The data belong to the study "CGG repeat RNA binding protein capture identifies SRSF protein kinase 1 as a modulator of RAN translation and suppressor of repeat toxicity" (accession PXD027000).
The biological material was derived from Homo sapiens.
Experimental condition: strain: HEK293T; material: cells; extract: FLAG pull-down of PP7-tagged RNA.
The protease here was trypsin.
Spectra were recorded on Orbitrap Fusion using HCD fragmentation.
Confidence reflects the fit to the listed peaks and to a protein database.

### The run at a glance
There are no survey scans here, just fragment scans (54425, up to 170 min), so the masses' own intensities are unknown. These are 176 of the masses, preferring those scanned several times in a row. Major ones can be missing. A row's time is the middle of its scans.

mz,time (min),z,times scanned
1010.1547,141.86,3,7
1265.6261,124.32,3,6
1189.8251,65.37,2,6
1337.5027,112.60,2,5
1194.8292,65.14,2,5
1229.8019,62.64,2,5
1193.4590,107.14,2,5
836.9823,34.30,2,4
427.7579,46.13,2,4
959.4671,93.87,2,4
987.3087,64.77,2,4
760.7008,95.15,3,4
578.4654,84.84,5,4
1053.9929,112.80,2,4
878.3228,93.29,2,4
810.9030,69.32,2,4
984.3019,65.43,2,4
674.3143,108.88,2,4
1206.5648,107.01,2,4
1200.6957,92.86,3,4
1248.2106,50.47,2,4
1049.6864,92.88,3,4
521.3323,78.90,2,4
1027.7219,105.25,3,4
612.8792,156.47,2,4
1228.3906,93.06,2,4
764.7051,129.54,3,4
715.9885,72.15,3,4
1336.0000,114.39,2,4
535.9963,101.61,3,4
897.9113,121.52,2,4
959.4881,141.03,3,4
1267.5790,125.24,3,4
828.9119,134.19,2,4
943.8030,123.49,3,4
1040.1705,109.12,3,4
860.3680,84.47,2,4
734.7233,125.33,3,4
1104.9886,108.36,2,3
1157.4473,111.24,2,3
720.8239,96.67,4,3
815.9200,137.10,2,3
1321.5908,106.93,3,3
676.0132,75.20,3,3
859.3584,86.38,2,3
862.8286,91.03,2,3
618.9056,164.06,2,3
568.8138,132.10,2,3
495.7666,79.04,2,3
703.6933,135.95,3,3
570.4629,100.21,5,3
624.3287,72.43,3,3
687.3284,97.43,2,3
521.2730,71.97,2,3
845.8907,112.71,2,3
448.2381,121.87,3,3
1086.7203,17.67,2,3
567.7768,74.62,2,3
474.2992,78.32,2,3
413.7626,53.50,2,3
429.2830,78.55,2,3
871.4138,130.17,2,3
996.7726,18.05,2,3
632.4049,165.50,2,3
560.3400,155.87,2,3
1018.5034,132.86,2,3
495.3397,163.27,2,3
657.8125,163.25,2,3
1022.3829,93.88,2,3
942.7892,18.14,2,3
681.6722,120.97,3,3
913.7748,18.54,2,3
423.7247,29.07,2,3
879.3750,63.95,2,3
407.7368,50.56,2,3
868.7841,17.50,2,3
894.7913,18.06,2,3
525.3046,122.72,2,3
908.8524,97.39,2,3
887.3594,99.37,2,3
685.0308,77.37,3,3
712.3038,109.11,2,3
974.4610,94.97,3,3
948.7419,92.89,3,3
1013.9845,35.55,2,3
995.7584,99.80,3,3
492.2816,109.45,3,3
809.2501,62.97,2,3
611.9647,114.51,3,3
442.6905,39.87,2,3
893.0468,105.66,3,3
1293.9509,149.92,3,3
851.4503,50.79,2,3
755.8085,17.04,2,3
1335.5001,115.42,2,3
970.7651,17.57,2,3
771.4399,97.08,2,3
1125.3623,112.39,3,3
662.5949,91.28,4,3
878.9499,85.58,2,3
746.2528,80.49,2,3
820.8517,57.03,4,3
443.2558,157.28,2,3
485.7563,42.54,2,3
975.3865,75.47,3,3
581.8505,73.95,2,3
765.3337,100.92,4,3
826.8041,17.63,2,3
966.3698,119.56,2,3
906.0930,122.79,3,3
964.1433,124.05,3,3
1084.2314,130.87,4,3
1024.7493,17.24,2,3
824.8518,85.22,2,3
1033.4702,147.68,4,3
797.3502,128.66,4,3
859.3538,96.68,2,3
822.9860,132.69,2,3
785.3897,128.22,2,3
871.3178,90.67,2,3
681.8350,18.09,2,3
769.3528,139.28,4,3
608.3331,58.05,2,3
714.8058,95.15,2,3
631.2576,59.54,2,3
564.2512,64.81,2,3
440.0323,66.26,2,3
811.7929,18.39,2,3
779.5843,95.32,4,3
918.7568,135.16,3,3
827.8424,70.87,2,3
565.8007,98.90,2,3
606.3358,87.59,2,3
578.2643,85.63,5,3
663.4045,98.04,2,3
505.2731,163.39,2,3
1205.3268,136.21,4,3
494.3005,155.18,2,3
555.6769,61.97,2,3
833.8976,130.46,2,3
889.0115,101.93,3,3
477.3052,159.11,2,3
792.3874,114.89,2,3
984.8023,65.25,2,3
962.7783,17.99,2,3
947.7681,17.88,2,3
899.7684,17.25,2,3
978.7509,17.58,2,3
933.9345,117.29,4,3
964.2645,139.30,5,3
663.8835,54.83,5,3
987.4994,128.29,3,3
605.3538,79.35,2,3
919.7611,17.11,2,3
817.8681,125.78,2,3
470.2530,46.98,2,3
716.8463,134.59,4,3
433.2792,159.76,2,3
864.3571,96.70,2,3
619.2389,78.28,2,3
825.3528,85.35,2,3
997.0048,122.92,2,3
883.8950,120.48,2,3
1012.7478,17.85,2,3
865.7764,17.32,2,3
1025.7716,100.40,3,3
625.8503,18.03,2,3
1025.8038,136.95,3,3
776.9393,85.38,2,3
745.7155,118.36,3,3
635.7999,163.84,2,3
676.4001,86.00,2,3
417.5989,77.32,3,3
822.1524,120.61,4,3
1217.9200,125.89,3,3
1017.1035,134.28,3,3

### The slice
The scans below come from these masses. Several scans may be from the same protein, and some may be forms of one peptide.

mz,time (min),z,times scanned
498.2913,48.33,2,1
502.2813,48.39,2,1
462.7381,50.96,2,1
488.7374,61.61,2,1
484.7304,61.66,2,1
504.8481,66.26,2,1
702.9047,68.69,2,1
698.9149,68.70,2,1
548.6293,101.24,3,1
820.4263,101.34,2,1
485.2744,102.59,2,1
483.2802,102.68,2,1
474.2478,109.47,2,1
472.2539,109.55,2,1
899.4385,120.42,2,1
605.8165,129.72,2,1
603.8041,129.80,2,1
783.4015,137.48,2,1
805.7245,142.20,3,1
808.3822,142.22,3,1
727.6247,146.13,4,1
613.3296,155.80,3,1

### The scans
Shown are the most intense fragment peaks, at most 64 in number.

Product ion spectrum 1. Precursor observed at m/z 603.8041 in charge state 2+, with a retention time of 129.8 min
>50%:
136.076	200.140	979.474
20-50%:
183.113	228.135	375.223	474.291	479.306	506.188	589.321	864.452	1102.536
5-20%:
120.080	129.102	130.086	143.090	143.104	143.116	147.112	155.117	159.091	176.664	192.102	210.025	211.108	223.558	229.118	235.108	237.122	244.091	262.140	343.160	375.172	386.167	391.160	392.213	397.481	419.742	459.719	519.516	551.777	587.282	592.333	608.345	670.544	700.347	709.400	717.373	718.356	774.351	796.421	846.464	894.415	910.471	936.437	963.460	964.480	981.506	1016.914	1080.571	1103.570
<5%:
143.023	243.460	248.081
Annotation: y1 +K 147.112, y2 +D 262.140, y3 +L 375.223, y4 +V 474.291, y5 +D 589.321, y6 +Q 717.373, y7 +F 864.452, y8 +D 979.474, b2 +NL 228.135, b3 +D 343.160, y1-H2O 129.102, y1-NH3 130.086, y6-NH3 700.347, b2-NH3 211.108, a2 200.140, LD internal 229.118, QD internal 244.091, DFQ internal 391.160, DFQD internal 506.188, imm(F) 120.080
Sequences that fit:
1) NLDFQDVLDK 99%
Protein: RNA-splicing ligase RtcB homolog (RTCB, Q9Y3I0)

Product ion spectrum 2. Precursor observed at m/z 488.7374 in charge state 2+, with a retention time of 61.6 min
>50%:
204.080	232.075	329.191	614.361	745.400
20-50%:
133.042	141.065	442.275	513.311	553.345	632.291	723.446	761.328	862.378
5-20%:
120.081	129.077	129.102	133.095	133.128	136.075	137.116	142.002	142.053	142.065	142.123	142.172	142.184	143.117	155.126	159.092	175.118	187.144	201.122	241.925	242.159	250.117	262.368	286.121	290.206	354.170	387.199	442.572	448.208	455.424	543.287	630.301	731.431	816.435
Annotation: y1 +K(+8.01) 155.126, y2 +S 242.159, y3 +S 329.191, y4 +L 442.275, y5 +A 513.311, y6 +T 614.361, y7 +M 745.400, y8 +A 816.435, b2 +C(+57.02)A 232.075, y1-H2O 137.116, a1 133.042, a2 204.080, LS internal 201.122
Sequences that fit:
1) C(+57.02)AMTALSSK(+8.01) 99%
Protein: T-complex protein 1 subunit eta (CCT7, Q99832)

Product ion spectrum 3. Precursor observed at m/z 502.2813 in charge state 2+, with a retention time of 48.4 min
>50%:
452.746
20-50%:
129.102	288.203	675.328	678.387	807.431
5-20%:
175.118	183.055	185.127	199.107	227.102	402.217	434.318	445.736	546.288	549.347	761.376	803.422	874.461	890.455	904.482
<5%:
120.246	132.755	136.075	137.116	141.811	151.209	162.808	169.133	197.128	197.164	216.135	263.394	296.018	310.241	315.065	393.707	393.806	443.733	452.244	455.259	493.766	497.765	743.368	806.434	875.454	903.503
Annotation: y1 +R(+10.01) 185.127, y3 +LK(+8.01) 434.318, y4 +D 549.347, y5 +E 678.387, y6 +E 807.431, y7 +P 904.482, y7^2 452.746, b2 +VP 197.128, a2 169.133, prec-NH3^2 493.766, PE-CO internal 199.107, PE internal 227.102
Sequences that fit:
1) VPEEDLK(+8.01)R(+10.01) 99%
Protein: T-complex protein 1 subunit eta (CCT7, Q99832)

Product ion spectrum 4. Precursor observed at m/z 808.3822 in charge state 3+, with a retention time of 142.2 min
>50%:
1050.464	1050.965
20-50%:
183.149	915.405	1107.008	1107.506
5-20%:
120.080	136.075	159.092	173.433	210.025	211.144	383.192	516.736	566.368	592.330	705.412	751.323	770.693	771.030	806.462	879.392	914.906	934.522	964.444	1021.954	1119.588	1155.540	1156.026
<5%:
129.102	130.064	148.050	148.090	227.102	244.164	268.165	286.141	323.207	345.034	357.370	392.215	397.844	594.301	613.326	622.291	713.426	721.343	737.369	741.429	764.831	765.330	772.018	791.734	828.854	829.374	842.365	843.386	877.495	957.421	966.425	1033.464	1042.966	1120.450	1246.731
Annotation: y6 751.323, y8^2 +R(+10.01)D 516.736, y12^2 764.831, y13^2 +Q 828.854, y14^2 +T 879.392, y15^2 +A 914.906, y16^2 +V 964.444, y17^2 +D 1021.954, y18^2 +G 1050.464, y19^2 +I 1107.008, y20^2 +P 1155.540, y20^3 770.693, b2 +LP 211.144, a2 183.149, PIG internal 268.165, IGD internal 286.141, PIGD internal 383.192, imm(F) 120.080, imm(Y) 136.075, y12^2 13C 765.330, y20^3 13C 771.030, y15^2 13C 915.405, y18^2 13C 1050.965, y19^2 13C 1107.506
Sequences that fit:
1) LPIGDVATQYFADR(+10.01)DMFC(+57.02)AGR(+10.01) 99%
Protein: T-complex protein 1 subunit eta (CCT7, Q99832)

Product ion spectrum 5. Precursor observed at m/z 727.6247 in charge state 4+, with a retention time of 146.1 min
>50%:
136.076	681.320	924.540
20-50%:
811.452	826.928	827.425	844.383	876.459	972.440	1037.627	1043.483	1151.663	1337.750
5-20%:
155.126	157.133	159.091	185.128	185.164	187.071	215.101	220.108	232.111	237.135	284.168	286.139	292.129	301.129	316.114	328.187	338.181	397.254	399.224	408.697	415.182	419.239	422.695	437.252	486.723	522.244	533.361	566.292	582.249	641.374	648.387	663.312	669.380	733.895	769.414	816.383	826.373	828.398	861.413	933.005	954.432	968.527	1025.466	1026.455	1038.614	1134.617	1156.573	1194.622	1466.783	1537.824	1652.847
Annotation: y1 +K(+8.01) 155.126, y2 +E 284.168, y3 +L 397.254, y4 +K(+8.01) 533.361, y5 +D 648.387, y6 +Y 811.452, y7 +L 924.540, y8 +I 1037.627, y9 +N 1151.663, y10 +W 1337.750, y10^2 669.380, y11 +E 1466.783, y11^2 733.895, y12 +A 1537.824, y12^2 769.414, y13 +D 1652.847, y13^2 826.928, y14^2 +V 876.459, y15^2 +I 933.005, y16^2 +A 968.527, b2 +VH 237.135, b3 +T 338.181, b4 +V 437.252, b5 +E 566.292, b6 +D 681.320, b7 +Y 844.383, b7^2 422.695, b8 +Q 972.440, b8^2 486.723, b9 +A 1043.483, b9^2 522.244, b10 +I 1156.573, b4-H2O 419.239, b6-H2O 663.312, b7-H2O 826.373, b8-H2O 954.432, b9-H2O 1025.466, b9-NH3 1026.455, a7 816.383, AI-CO internal 157.133, AI internal 185.128, DA internal 187.071, VD internal 215.101, VDA internal 286.139, YQ internal 292.129, WN internal 301.129, DAE internal 316.114, IVD internal 328.187, AIVD internal 399.224, VDAE internal 415.182, imm(Y) 136.076, imm(W) 159.091, y13^2 13C 827.425
Sequences that fit:
1) VHTVEDYQAIVDAEWNILYDK(+8.01)LEK(+8.01) 98%
Protein: T-complex protein 1 subunit eta (CCT7, Q99832)

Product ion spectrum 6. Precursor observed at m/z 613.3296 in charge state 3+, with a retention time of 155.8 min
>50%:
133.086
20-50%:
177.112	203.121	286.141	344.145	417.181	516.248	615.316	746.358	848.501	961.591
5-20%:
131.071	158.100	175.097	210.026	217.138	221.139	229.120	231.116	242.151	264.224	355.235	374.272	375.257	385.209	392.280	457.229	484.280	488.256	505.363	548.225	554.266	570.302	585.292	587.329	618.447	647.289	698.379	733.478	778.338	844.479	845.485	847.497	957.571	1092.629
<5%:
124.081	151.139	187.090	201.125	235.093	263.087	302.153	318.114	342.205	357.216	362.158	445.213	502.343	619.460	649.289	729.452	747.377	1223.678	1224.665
Annotation: y1 +K(+4.03) 151.139, y2 +L 264.224, y3 +Q 392.280, y4 +L 505.363, y5 +L 618.447, y6 +D 733.478, y7 +D 848.501, y8 +L 961.591, y9 +M 1092.629, y10 +M 1223.678, b2 +MV 231.116, b4 +VD 445.213, b5 +A 516.248, b6 +V 615.316, b7 +M 746.358, y3-H2O 374.272, y3-NH3 375.257, a2 203.121, a5 488.256, VDA internal 286.141, AVM internal 302.153, DLL internal 342.205, LDD internal 344.145, LLQ internal 355.235, VMM internal 362.158, VVDA internal 385.209, DAVM internal 417.181, LDDL internal 457.229
Sequences that fit:
1) MVVDAVMMLDDLLQLK(+4.03) 99%
Protein: T-complex protein 1 subunit eta (CCT7, Q99832)

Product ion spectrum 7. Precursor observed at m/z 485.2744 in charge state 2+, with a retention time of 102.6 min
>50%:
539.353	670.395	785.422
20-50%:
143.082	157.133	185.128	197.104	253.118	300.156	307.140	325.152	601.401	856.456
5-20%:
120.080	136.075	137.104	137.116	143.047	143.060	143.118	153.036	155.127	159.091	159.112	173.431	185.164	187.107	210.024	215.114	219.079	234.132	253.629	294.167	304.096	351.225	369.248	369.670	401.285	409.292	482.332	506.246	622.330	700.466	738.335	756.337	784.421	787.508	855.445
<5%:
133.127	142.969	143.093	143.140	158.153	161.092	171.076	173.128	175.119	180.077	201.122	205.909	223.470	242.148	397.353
Annotation: y3 +AIR(+10.01) 369.248, y4 +I 482.332, y5 +G 539.353, y6 +M 670.395, y8 +AD 856.456, b2 +LA 185.128, b3 +D 300.156, b8 785.422, a2 157.133, GIA internal 242.148, DMG internal 304.096
Sequences that fit:
1) LADMGIAIR(+10.01) 99%
Protein: RNA-splicing ligase RtcB homolog (RTCB, Q9Y3I0)

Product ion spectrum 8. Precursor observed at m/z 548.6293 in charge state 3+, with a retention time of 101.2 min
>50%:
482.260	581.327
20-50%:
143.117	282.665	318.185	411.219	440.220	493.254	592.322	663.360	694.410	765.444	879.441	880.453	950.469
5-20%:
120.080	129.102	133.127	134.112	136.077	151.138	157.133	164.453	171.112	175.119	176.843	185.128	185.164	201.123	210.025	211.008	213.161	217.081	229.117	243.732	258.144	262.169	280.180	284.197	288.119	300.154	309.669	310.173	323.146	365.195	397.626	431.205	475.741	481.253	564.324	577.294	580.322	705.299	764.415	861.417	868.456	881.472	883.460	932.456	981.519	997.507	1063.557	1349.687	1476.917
Annotation: y1 +K(+4.03) 151.138, y2 +E 280.180, y3 +M 411.219, y4 +A 482.260, y5 +V 581.327, y6 +L 694.410, y7 +A 765.444, y9 +TD 981.519, b2 +GL 171.112, b4 +GH 365.195, b5 +Q 493.254, b6 +V 592.322, b7 +A 663.360, b8 +T 764.415, b9 +D 879.441, b9^2 440.220, b10 +A 950.469, b10^2 475.741, b11 +L 1063.557, y1-H2O 133.127, y1-NH3 134.112, y2-H2O 262.169, b9-H2O 861.417, b10-H2O 932.456, a2 143.117, a6 564.324, AL-CO internal 157.133, AL internal 185.128, LV-CO internal 185.164, LV internal 213.161, TD internal 217.081, ALV internal 284.197, ATD internal 288.119, DAL internal 300.154, GHQ internal 323.146
Sequences that fit:
1) GLGHQVATDALVAMEK(+4.03) 99%
Protein: RNA-splicing ligase RtcB homolog (RTCB, Q9Y3I0)

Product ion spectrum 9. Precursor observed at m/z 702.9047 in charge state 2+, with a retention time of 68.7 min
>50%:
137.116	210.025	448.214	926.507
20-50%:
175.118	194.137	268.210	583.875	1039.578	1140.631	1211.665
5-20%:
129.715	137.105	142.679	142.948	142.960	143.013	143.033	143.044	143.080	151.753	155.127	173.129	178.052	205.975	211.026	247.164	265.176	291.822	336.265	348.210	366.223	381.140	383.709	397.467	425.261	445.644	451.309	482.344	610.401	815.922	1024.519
Annotation: y1 +K(+8.01) 155.127, y2 +L 268.210, y4 +TI 482.344, y6 +GA 610.401, y9 +SND 926.507, y10 +I 1039.578, y11 +T 1140.631, y12 +A 1211.665, b2 +GK(+8.01) 194.137, b3 +A 265.176, b4 +T 366.223, b11 1024.519, y1-H2O 137.116, b3-H2O 247.164, b4-H2O 348.210
Sequences that fit:
1) GK(+8.01)ATISNDGATILK(+8.01) 99%
Protein: T-complex protein 1 subunit eta (CCT7, Q99832)

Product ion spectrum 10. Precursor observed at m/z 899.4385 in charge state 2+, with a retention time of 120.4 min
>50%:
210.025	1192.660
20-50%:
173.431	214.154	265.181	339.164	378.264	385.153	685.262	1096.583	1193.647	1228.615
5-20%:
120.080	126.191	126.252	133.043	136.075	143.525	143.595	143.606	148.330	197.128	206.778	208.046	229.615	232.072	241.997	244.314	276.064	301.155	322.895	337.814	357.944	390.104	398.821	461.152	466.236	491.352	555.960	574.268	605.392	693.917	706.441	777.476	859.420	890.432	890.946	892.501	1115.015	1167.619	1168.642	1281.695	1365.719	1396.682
Annotation: y2 +NK(+4.03) 265.181, y3 +L 378.264, y4 +I 491.352, y5 +N 605.392, y6 +T 706.441, y7 +A 777.476, y8 +D 892.501, y10 +GF 1096.583, y11 +A 1167.619, y12 +N 1281.695, y13 +D 1396.682, b3-NH3 385.153, b6-NH3 685.262, a2 214.154, prec-H2O^2 890.432, C(+57.02)DN internal 390.104, imm(F) 120.080, imm(C(cam)) 133.043
Sequences that fit:
1) QLC(+57.02)DNAGFDATNILNK(+4.03) 99%
Protein: T-complex protein 1 subunit eta (CCT7, Q99832)

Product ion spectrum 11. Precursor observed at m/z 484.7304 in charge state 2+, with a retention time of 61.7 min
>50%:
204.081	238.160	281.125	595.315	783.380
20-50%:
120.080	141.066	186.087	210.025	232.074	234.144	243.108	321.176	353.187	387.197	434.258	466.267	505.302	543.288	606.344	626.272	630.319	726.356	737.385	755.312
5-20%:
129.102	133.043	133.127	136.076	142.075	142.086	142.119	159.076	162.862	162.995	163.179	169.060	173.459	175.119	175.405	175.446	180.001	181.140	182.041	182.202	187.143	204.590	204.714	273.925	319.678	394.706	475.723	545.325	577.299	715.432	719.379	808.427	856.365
Relative to scan 2, this peptide measures about 8.01 Da lighter. Shared peaks include scan 2's b2. Shifted by that mass: that scan's y2 to 234.144, y3 to 321.176, y4 to 434.258, y5 to 505.302, y6 to 606.344.
Annotation: y2 +SK 234.144, y3 +S 321.176, y4 +L 434.258, y5 +A 505.302, y6 +T 606.344, y7 +M 737.385, y8 +A 808.427, b2 +C(+57.02)A 232.074, y1-H2O 129.102, y7-H2O 719.379, a1 133.043, a2 204.081, prec-H2O^2 475.723
Sequences that fit:
1) C(+57.02)AMTALSSK 99%
Protein: T-complex protein 1 subunit eta (CCT7, Q99832)

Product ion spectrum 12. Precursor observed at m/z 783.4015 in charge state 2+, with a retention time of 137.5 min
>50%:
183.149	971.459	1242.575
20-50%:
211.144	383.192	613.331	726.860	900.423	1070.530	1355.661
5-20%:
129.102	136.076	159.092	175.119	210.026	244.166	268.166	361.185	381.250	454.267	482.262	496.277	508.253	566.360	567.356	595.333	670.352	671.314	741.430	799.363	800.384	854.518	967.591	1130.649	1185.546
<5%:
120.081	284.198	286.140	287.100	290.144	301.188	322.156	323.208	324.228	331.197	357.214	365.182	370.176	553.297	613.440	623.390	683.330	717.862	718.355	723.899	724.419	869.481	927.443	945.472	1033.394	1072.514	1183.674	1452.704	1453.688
Annotation: y1 +R 175.119, y2 +D 290.144, y3 +A 361.185, y4 +F 508.253, y5 +Y 671.314, y7 +TQ 900.423, y8 +A 971.459, y9 +V 1070.530, y10 +D 1185.546, y11 +G 1242.575, y12 +I 1355.661, y13 +P 1452.704, y13^2 726.860, b2 +LP 211.144, b3 +I 324.228, b4 +G 381.250, b5 +D 496.277, y13-H2O^2 717.862, y13-NH3^2 718.355, a2 183.149, PIG internal 268.166, IGD internal 286.140, PIGD internal 383.192, PIGDV internal 482.262, PIGDVA internal 553.297, imm(F) 120.081, imm(Y) 136.076
Sequences that fit:
1) LPIGDVATQYFADR 99%
Protein: T-complex protein 1 subunit eta (CCT7, Q99832)

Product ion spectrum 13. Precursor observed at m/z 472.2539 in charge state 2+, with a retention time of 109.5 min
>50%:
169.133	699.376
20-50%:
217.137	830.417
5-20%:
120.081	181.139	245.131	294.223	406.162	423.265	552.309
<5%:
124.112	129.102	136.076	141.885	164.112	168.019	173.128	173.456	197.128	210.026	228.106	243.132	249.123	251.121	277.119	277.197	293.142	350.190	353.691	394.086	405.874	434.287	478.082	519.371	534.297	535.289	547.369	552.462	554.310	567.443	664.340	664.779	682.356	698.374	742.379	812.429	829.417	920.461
Annotation: y1 +R(+6.02) 181.139, y2 +L 294.223, y3 +E 423.265, y4 +E 552.309, y5 +F 699.376, y5^2 350.190, y6 +M 830.417, b2 +LM 245.131, y1-NH3 164.112, y2-NH3 277.197, y4-H2O 534.297, y5-NH3 682.356, a2 217.137, EL internal 243.132, FE-CO internal 249.123, FE internal 277.119, FEE internal 406.162, imm(F) 120.081
Sequences that fit:
1) LMFEELR(+6.02) 99%
Protein: RNA-splicing ligase RtcB homolog (RTCB, Q9Y3I0)

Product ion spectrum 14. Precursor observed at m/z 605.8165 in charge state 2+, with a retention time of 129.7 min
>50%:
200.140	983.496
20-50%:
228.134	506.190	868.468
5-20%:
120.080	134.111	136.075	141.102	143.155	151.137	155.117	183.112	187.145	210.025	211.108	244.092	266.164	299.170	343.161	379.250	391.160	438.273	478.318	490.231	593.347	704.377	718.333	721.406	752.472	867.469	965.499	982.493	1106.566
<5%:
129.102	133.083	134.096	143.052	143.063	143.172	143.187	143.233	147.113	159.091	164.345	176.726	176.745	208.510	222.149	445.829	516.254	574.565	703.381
Against scan 1, this peptide measures about 4.02 Da heavier. Shared peaks include that scan's b2 and b3. Shifted by that mass: scan 1's y1 to 151.137, y2 to 266.164, y3 to 379.250, y4 to 478.318, y5 to 593.347.
Annotation: y1 +K(+4.03) 151.137, y2 +D 266.164, y3 +L 379.250, y4 +V 478.318, y5 +D 593.347, y6 +Q 721.406, y7 +F 868.468, y8 +D 983.496, b2 +NL 228.134, b3 +D 343.161, b4 +F 490.231, y1-NH3 134.111, y6-NH3 704.377, y8-H2O 965.499, b2-NH3 211.108, a2 200.140, QD internal 244.092, DFQ internal 391.160, DFQD internal 506.190, imm(F) 120.080
Sequences that fit:
1) NLDFQDVLDK(+4.03) 99%
Protein: RNA-splicing ligase RtcB homolog (RTCB, Q9Y3I0)

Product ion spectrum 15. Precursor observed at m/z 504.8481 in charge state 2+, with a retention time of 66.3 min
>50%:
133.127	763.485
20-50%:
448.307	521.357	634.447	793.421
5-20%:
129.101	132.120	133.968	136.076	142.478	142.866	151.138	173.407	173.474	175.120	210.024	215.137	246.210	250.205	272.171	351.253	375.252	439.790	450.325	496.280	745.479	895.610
Annotation: y1 +K(+4.03) 151.138, y2 +V 250.205, y3 +T 351.253, y4 +V 450.325, y5 +A 521.357, y6 +I 634.447, y7 +E 763.485, y8 +K(+4.03) 895.610, y8^2 448.307, b2 +IK(+4.03) 246.210, b3 +E 375.252, y1-H2O 133.127, y7-H2O 745.479, y8-NH3^2 439.790
Sequences that fit:
1) IK(+4.03)EIAVTVK(+4.03) 99%
Protein: T-complex protein 1 subunit eta (CCT7, Q99832)

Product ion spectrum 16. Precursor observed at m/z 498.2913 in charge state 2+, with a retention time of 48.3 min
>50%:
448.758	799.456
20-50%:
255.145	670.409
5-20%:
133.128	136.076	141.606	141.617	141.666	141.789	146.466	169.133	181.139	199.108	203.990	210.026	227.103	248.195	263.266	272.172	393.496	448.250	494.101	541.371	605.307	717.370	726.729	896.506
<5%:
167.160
Compared with scan 3, the neutral mass is about 7.98 Da lighter. Shifted by that mass, divided by the ion's charge: that scan's y4 to 541.371, y5 to 670.409, y6 to 799.456, y7 to 896.506, y7^2 to 448.758.
Annotation: y1 +R(+6.02) 181.139, y4 +DLK(+4.03) 541.371, y5 +E 670.409, y6 +E 799.456, y7 +P 896.506, y7^2 448.758, a2 169.133, PE-CO internal 199.108, PE internal 227.103
Sequences that fit:
1) VPEEDLK(+4.03)R(+6.02) 99%
Protein: T-complex protein 1 subunit eta (CCT7, Q99832)

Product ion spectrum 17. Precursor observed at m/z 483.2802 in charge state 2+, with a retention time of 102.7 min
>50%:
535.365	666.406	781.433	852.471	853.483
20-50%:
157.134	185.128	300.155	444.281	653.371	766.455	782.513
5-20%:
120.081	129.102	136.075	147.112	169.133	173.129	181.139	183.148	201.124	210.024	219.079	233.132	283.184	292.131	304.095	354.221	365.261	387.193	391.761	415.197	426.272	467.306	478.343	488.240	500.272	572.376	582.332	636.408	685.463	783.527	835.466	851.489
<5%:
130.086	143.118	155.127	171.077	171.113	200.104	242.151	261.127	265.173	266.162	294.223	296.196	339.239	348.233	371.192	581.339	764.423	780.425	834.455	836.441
Compared with scan 7, this peptide measures about 3.99 Da lighter. The peaks in common include that scan's b2 and b3. Shifted by that mass: that scan's y3 to 365.261, y4 to 478.343, y5 to 535.365, y6 to 666.406, y8 to 852.471.
Annotation: y1 +R(+6.02) 181.139, y2 +I 294.223, y3 +A 365.261, y4 +I 478.343, y5 +G 535.365, y6 +M 666.406, y7 +D 781.433, y8 +A 852.471, b2 +LA 185.128, b3 +D 300.155, y3-NH3 348.233, y8-H2O 834.455, a2 157.134, GI-CO internal 143.118, GI internal 171.113, GIA internal 242.151, DMG internal 304.095
Sequences that fit:
1) LADMGIAIR(+6.02) 99%
Protein: RNA-splicing ligase RtcB homolog (RTCB, Q9Y3I0)

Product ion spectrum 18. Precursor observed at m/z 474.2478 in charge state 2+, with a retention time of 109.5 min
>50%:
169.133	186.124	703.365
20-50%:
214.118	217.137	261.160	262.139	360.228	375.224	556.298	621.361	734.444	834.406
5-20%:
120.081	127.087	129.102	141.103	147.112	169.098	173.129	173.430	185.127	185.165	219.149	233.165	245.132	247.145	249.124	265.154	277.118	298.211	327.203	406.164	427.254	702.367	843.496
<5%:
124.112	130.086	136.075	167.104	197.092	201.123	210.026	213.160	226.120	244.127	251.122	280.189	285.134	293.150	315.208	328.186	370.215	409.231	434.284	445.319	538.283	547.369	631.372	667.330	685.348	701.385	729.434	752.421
Against scan 13, the neutral mass is about 3.99 Da heavier. The peaks in common include that scan's b2. Shifted by that mass: scan 13's y1 to 185.127, y2 to 298.211, y3 to 427.254, y4 to 556.298, y5 to 703.365.
Annotation: y1 +R(+10.01) 185.127, y2 +L 298.211, y3 +E 427.254, y4 +E 556.298, y5 +F 703.365, y6 +M 834.406, b2 +LM 245.132, y4-H2O 538.283, a2 217.137, FEE internal 406.164, imm(F) 120.081
Sequences that fit:
1) LMFEELR(+10.01) 99%
Protein: RNA-splicing ligase RtcB homolog (RTCB, Q9Y3I0)

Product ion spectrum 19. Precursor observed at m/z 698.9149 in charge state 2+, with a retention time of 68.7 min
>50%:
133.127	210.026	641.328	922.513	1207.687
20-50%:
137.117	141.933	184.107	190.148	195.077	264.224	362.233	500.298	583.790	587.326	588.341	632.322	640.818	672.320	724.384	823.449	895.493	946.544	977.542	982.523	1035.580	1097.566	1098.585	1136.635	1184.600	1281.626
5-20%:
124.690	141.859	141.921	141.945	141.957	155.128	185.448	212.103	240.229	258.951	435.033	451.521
Annotation: y2 +LK(+4.03) 264.224, y9 922.513, y10 +I 1035.580, y11 +T 1136.635, y12 +A 1207.687, b2 +GK(+4.03) 190.148, b4 +AT 362.233, y1-H2O 133.127
Sequences that fit:
1) GK(+4.03)ATISNDGATILK(+4.03) 75%
Protein: T-complex protein 1 subunit eta (CCT7, Q99832), if the peptide is right

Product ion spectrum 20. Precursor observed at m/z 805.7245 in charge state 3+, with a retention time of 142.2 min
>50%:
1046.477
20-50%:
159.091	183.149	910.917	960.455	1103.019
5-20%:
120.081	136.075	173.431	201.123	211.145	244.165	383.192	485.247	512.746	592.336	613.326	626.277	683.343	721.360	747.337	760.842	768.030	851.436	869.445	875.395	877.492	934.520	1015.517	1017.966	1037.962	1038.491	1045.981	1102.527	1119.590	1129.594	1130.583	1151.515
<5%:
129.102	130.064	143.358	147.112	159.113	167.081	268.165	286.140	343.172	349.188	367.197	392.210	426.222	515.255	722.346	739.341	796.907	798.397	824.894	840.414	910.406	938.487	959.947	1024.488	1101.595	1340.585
Against scan 4, the neutral mass is about 7.97 Da lighter. Recurring here: scan 4's b2. Shifted by that mass, divided by the ion's charge: that scan's y8^2 to 512.746, y12^2 to 760.842, y14^2 to 875.395, y15^2 to 910.917, y16^2 to 960.455.
Annotation: y6 747.337, y8 +R(+6.02)D 1024.488, y8^2 512.746, y12^2 760.842, y14^2 +TQ 875.395, y15^2 +A 910.917, y16^2 +V 960.455, y17^2 +D 1017.966, y18^2 +G 1046.477, y19^2 +I 1103.019, y20^3 +P 768.030, b2 +LP 211.145, y11-NH3 1340.585, y18-NH3^2 1037.962, a2 183.149, PIG internal 268.165, IGD internal 286.140, PIGD internal 383.192, imm(F) 120.081, imm(Y) 136.075
Sequences that fit:
1) LPIGDVATQYFADR(+6.02)DMFC(+57.02)AGR(+6.02) 90%
Protein: T-complex protein 1 subunit eta (CCT7, Q99832)

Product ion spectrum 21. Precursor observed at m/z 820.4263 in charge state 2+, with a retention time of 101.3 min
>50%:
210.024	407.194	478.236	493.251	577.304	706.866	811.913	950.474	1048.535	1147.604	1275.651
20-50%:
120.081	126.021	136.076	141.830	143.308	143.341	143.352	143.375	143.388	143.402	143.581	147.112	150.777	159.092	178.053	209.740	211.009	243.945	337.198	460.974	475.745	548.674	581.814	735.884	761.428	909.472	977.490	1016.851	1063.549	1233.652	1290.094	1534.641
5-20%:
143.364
Relative to scan 8, this peptide measures about 4.03 Da lighter. The peaks in common include that scan's b5, b10, b10^2 and b11. Moved by the same mass: that scan's y1 to 147.112, y3 to 407.194, y4 to 478.236, y5 to 577.304, y7 to 761.428.
Annotation: y1 +K 147.112, y3 +ME 407.194, y4 +A 478.236, y5 +V 577.304, y7 +AL 761.428, y9 +TD 977.490, y10 +A 1048.535, y11 +V 1147.604, y12 +Q 1275.651, y13^2 +H 706.866, b5 493.251, b10 950.474, b10^2 475.745, b11 +L 1063.549, b12^2 +V 581.814, b13 +A 1233.652, prec-NH3^2 811.913
Sequences that fit:
1) GLGHQVATDALVAMEK 99%
Protein: RNA-splicing ligase RtcB homolog (RTCB, Q9Y3I0)

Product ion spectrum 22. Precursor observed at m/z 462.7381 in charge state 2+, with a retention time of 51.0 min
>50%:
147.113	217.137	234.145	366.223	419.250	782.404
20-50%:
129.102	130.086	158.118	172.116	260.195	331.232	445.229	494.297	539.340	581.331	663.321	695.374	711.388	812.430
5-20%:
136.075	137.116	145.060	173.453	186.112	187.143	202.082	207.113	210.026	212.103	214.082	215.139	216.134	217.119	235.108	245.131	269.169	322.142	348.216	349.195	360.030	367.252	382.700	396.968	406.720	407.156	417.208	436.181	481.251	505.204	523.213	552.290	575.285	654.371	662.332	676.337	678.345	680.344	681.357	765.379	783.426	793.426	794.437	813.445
Annotation: y2 +NK(+8.01) 269.169, y3 +P 366.223, y4 +D 481.251, y5 +A 552.290, y6 +Q 680.344, y7 +L 793.426, b2 +ML 245.131, y1-H2O 137.116, y3-NH3 349.195, y6-H2O 662.332, y6-NH3 663.321, a2 217.137
Sequences that fit:
1) MLQADPNK(+8.01) 99%
Protein: RNA-splicing ligase RtcB homolog (RTCB, Q9Y3I0)

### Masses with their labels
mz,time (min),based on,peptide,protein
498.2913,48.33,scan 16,VPEEDLK(+4.03)R(+6.02),CCT7
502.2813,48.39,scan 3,VPEEDLK(+8.01)R(+10.01),CCT7
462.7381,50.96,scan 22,MLQADPNK(+8.01),RTCB
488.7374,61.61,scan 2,C(+57.02)AMTALSSK(+8.01),CCT7
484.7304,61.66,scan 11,C(+57.02)AMTALSSK,CCT7
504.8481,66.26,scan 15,IK(+4.03)EIAVTVK(+4.03),CCT7
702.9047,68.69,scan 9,GK(+8.01)ATISNDGATILK(+8.01),CCT7
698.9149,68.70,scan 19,GK(+4.03)ATISNDGATILK(+4.03) (uncertain),"CCT7, if the peptide is right"
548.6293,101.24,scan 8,GLGHQVATDALVAMEK(+4.03),RTCB
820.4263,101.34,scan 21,GLGHQVATDALVAMEK,RTCB
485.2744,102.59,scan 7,LADMGIAIR(+10.01),RTCB
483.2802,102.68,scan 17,LADMGIAIR(+6.02),RTCB
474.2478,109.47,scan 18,LMFEELR(+10.01),RTCB
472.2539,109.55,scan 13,LMFEELR(+6.02),RTCB
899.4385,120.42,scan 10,QLC(+57.02)DNAGFDATNILNK(+4.03),CCT7
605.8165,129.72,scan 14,NLDFQDVLDK(+4.03),RTCB
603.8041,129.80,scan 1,NLDFQDVLDK,RTCB
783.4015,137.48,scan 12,LPIGDVATQYFADR,CCT7
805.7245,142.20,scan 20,LPIGDVATQYFADR(+6.02)DMFC(+57.02)AGR(+6.02),CCT7
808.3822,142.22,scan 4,LPIGDVATQYFADR(+10.01)DMFC(+57.02)AGR(+10.01),CCT7
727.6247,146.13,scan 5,VHTVEDYQAIVDAEWNILYDK(+8.01)LEK(+8.01),CCT7
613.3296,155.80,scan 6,MVVDAVMMLDDLLQLK(+4.03),CCT7

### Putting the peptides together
- Scans 1, 7, 8, 13, 14, 17, 18, 21 and 22: 5 peptides of RNA-splicing ligase RtcB homolog (RTCB, Q9Y3I0). These scans cover residues 45-51, 199-206, 264-279 and 442-460 of its 505 residues.
- Scans 2, 3, 4, 5, 6, 9, 10, 11, 12, 15, 16 and 20: 9 peptides of T-complex protein 1 subunit eta (CCT7, Q99832). These scans cover residues 54-67, 136-144, 158-166, 178-193, 257-280, 293-321 and 448-463 of its 543 residues. Scan 19 may belong here too.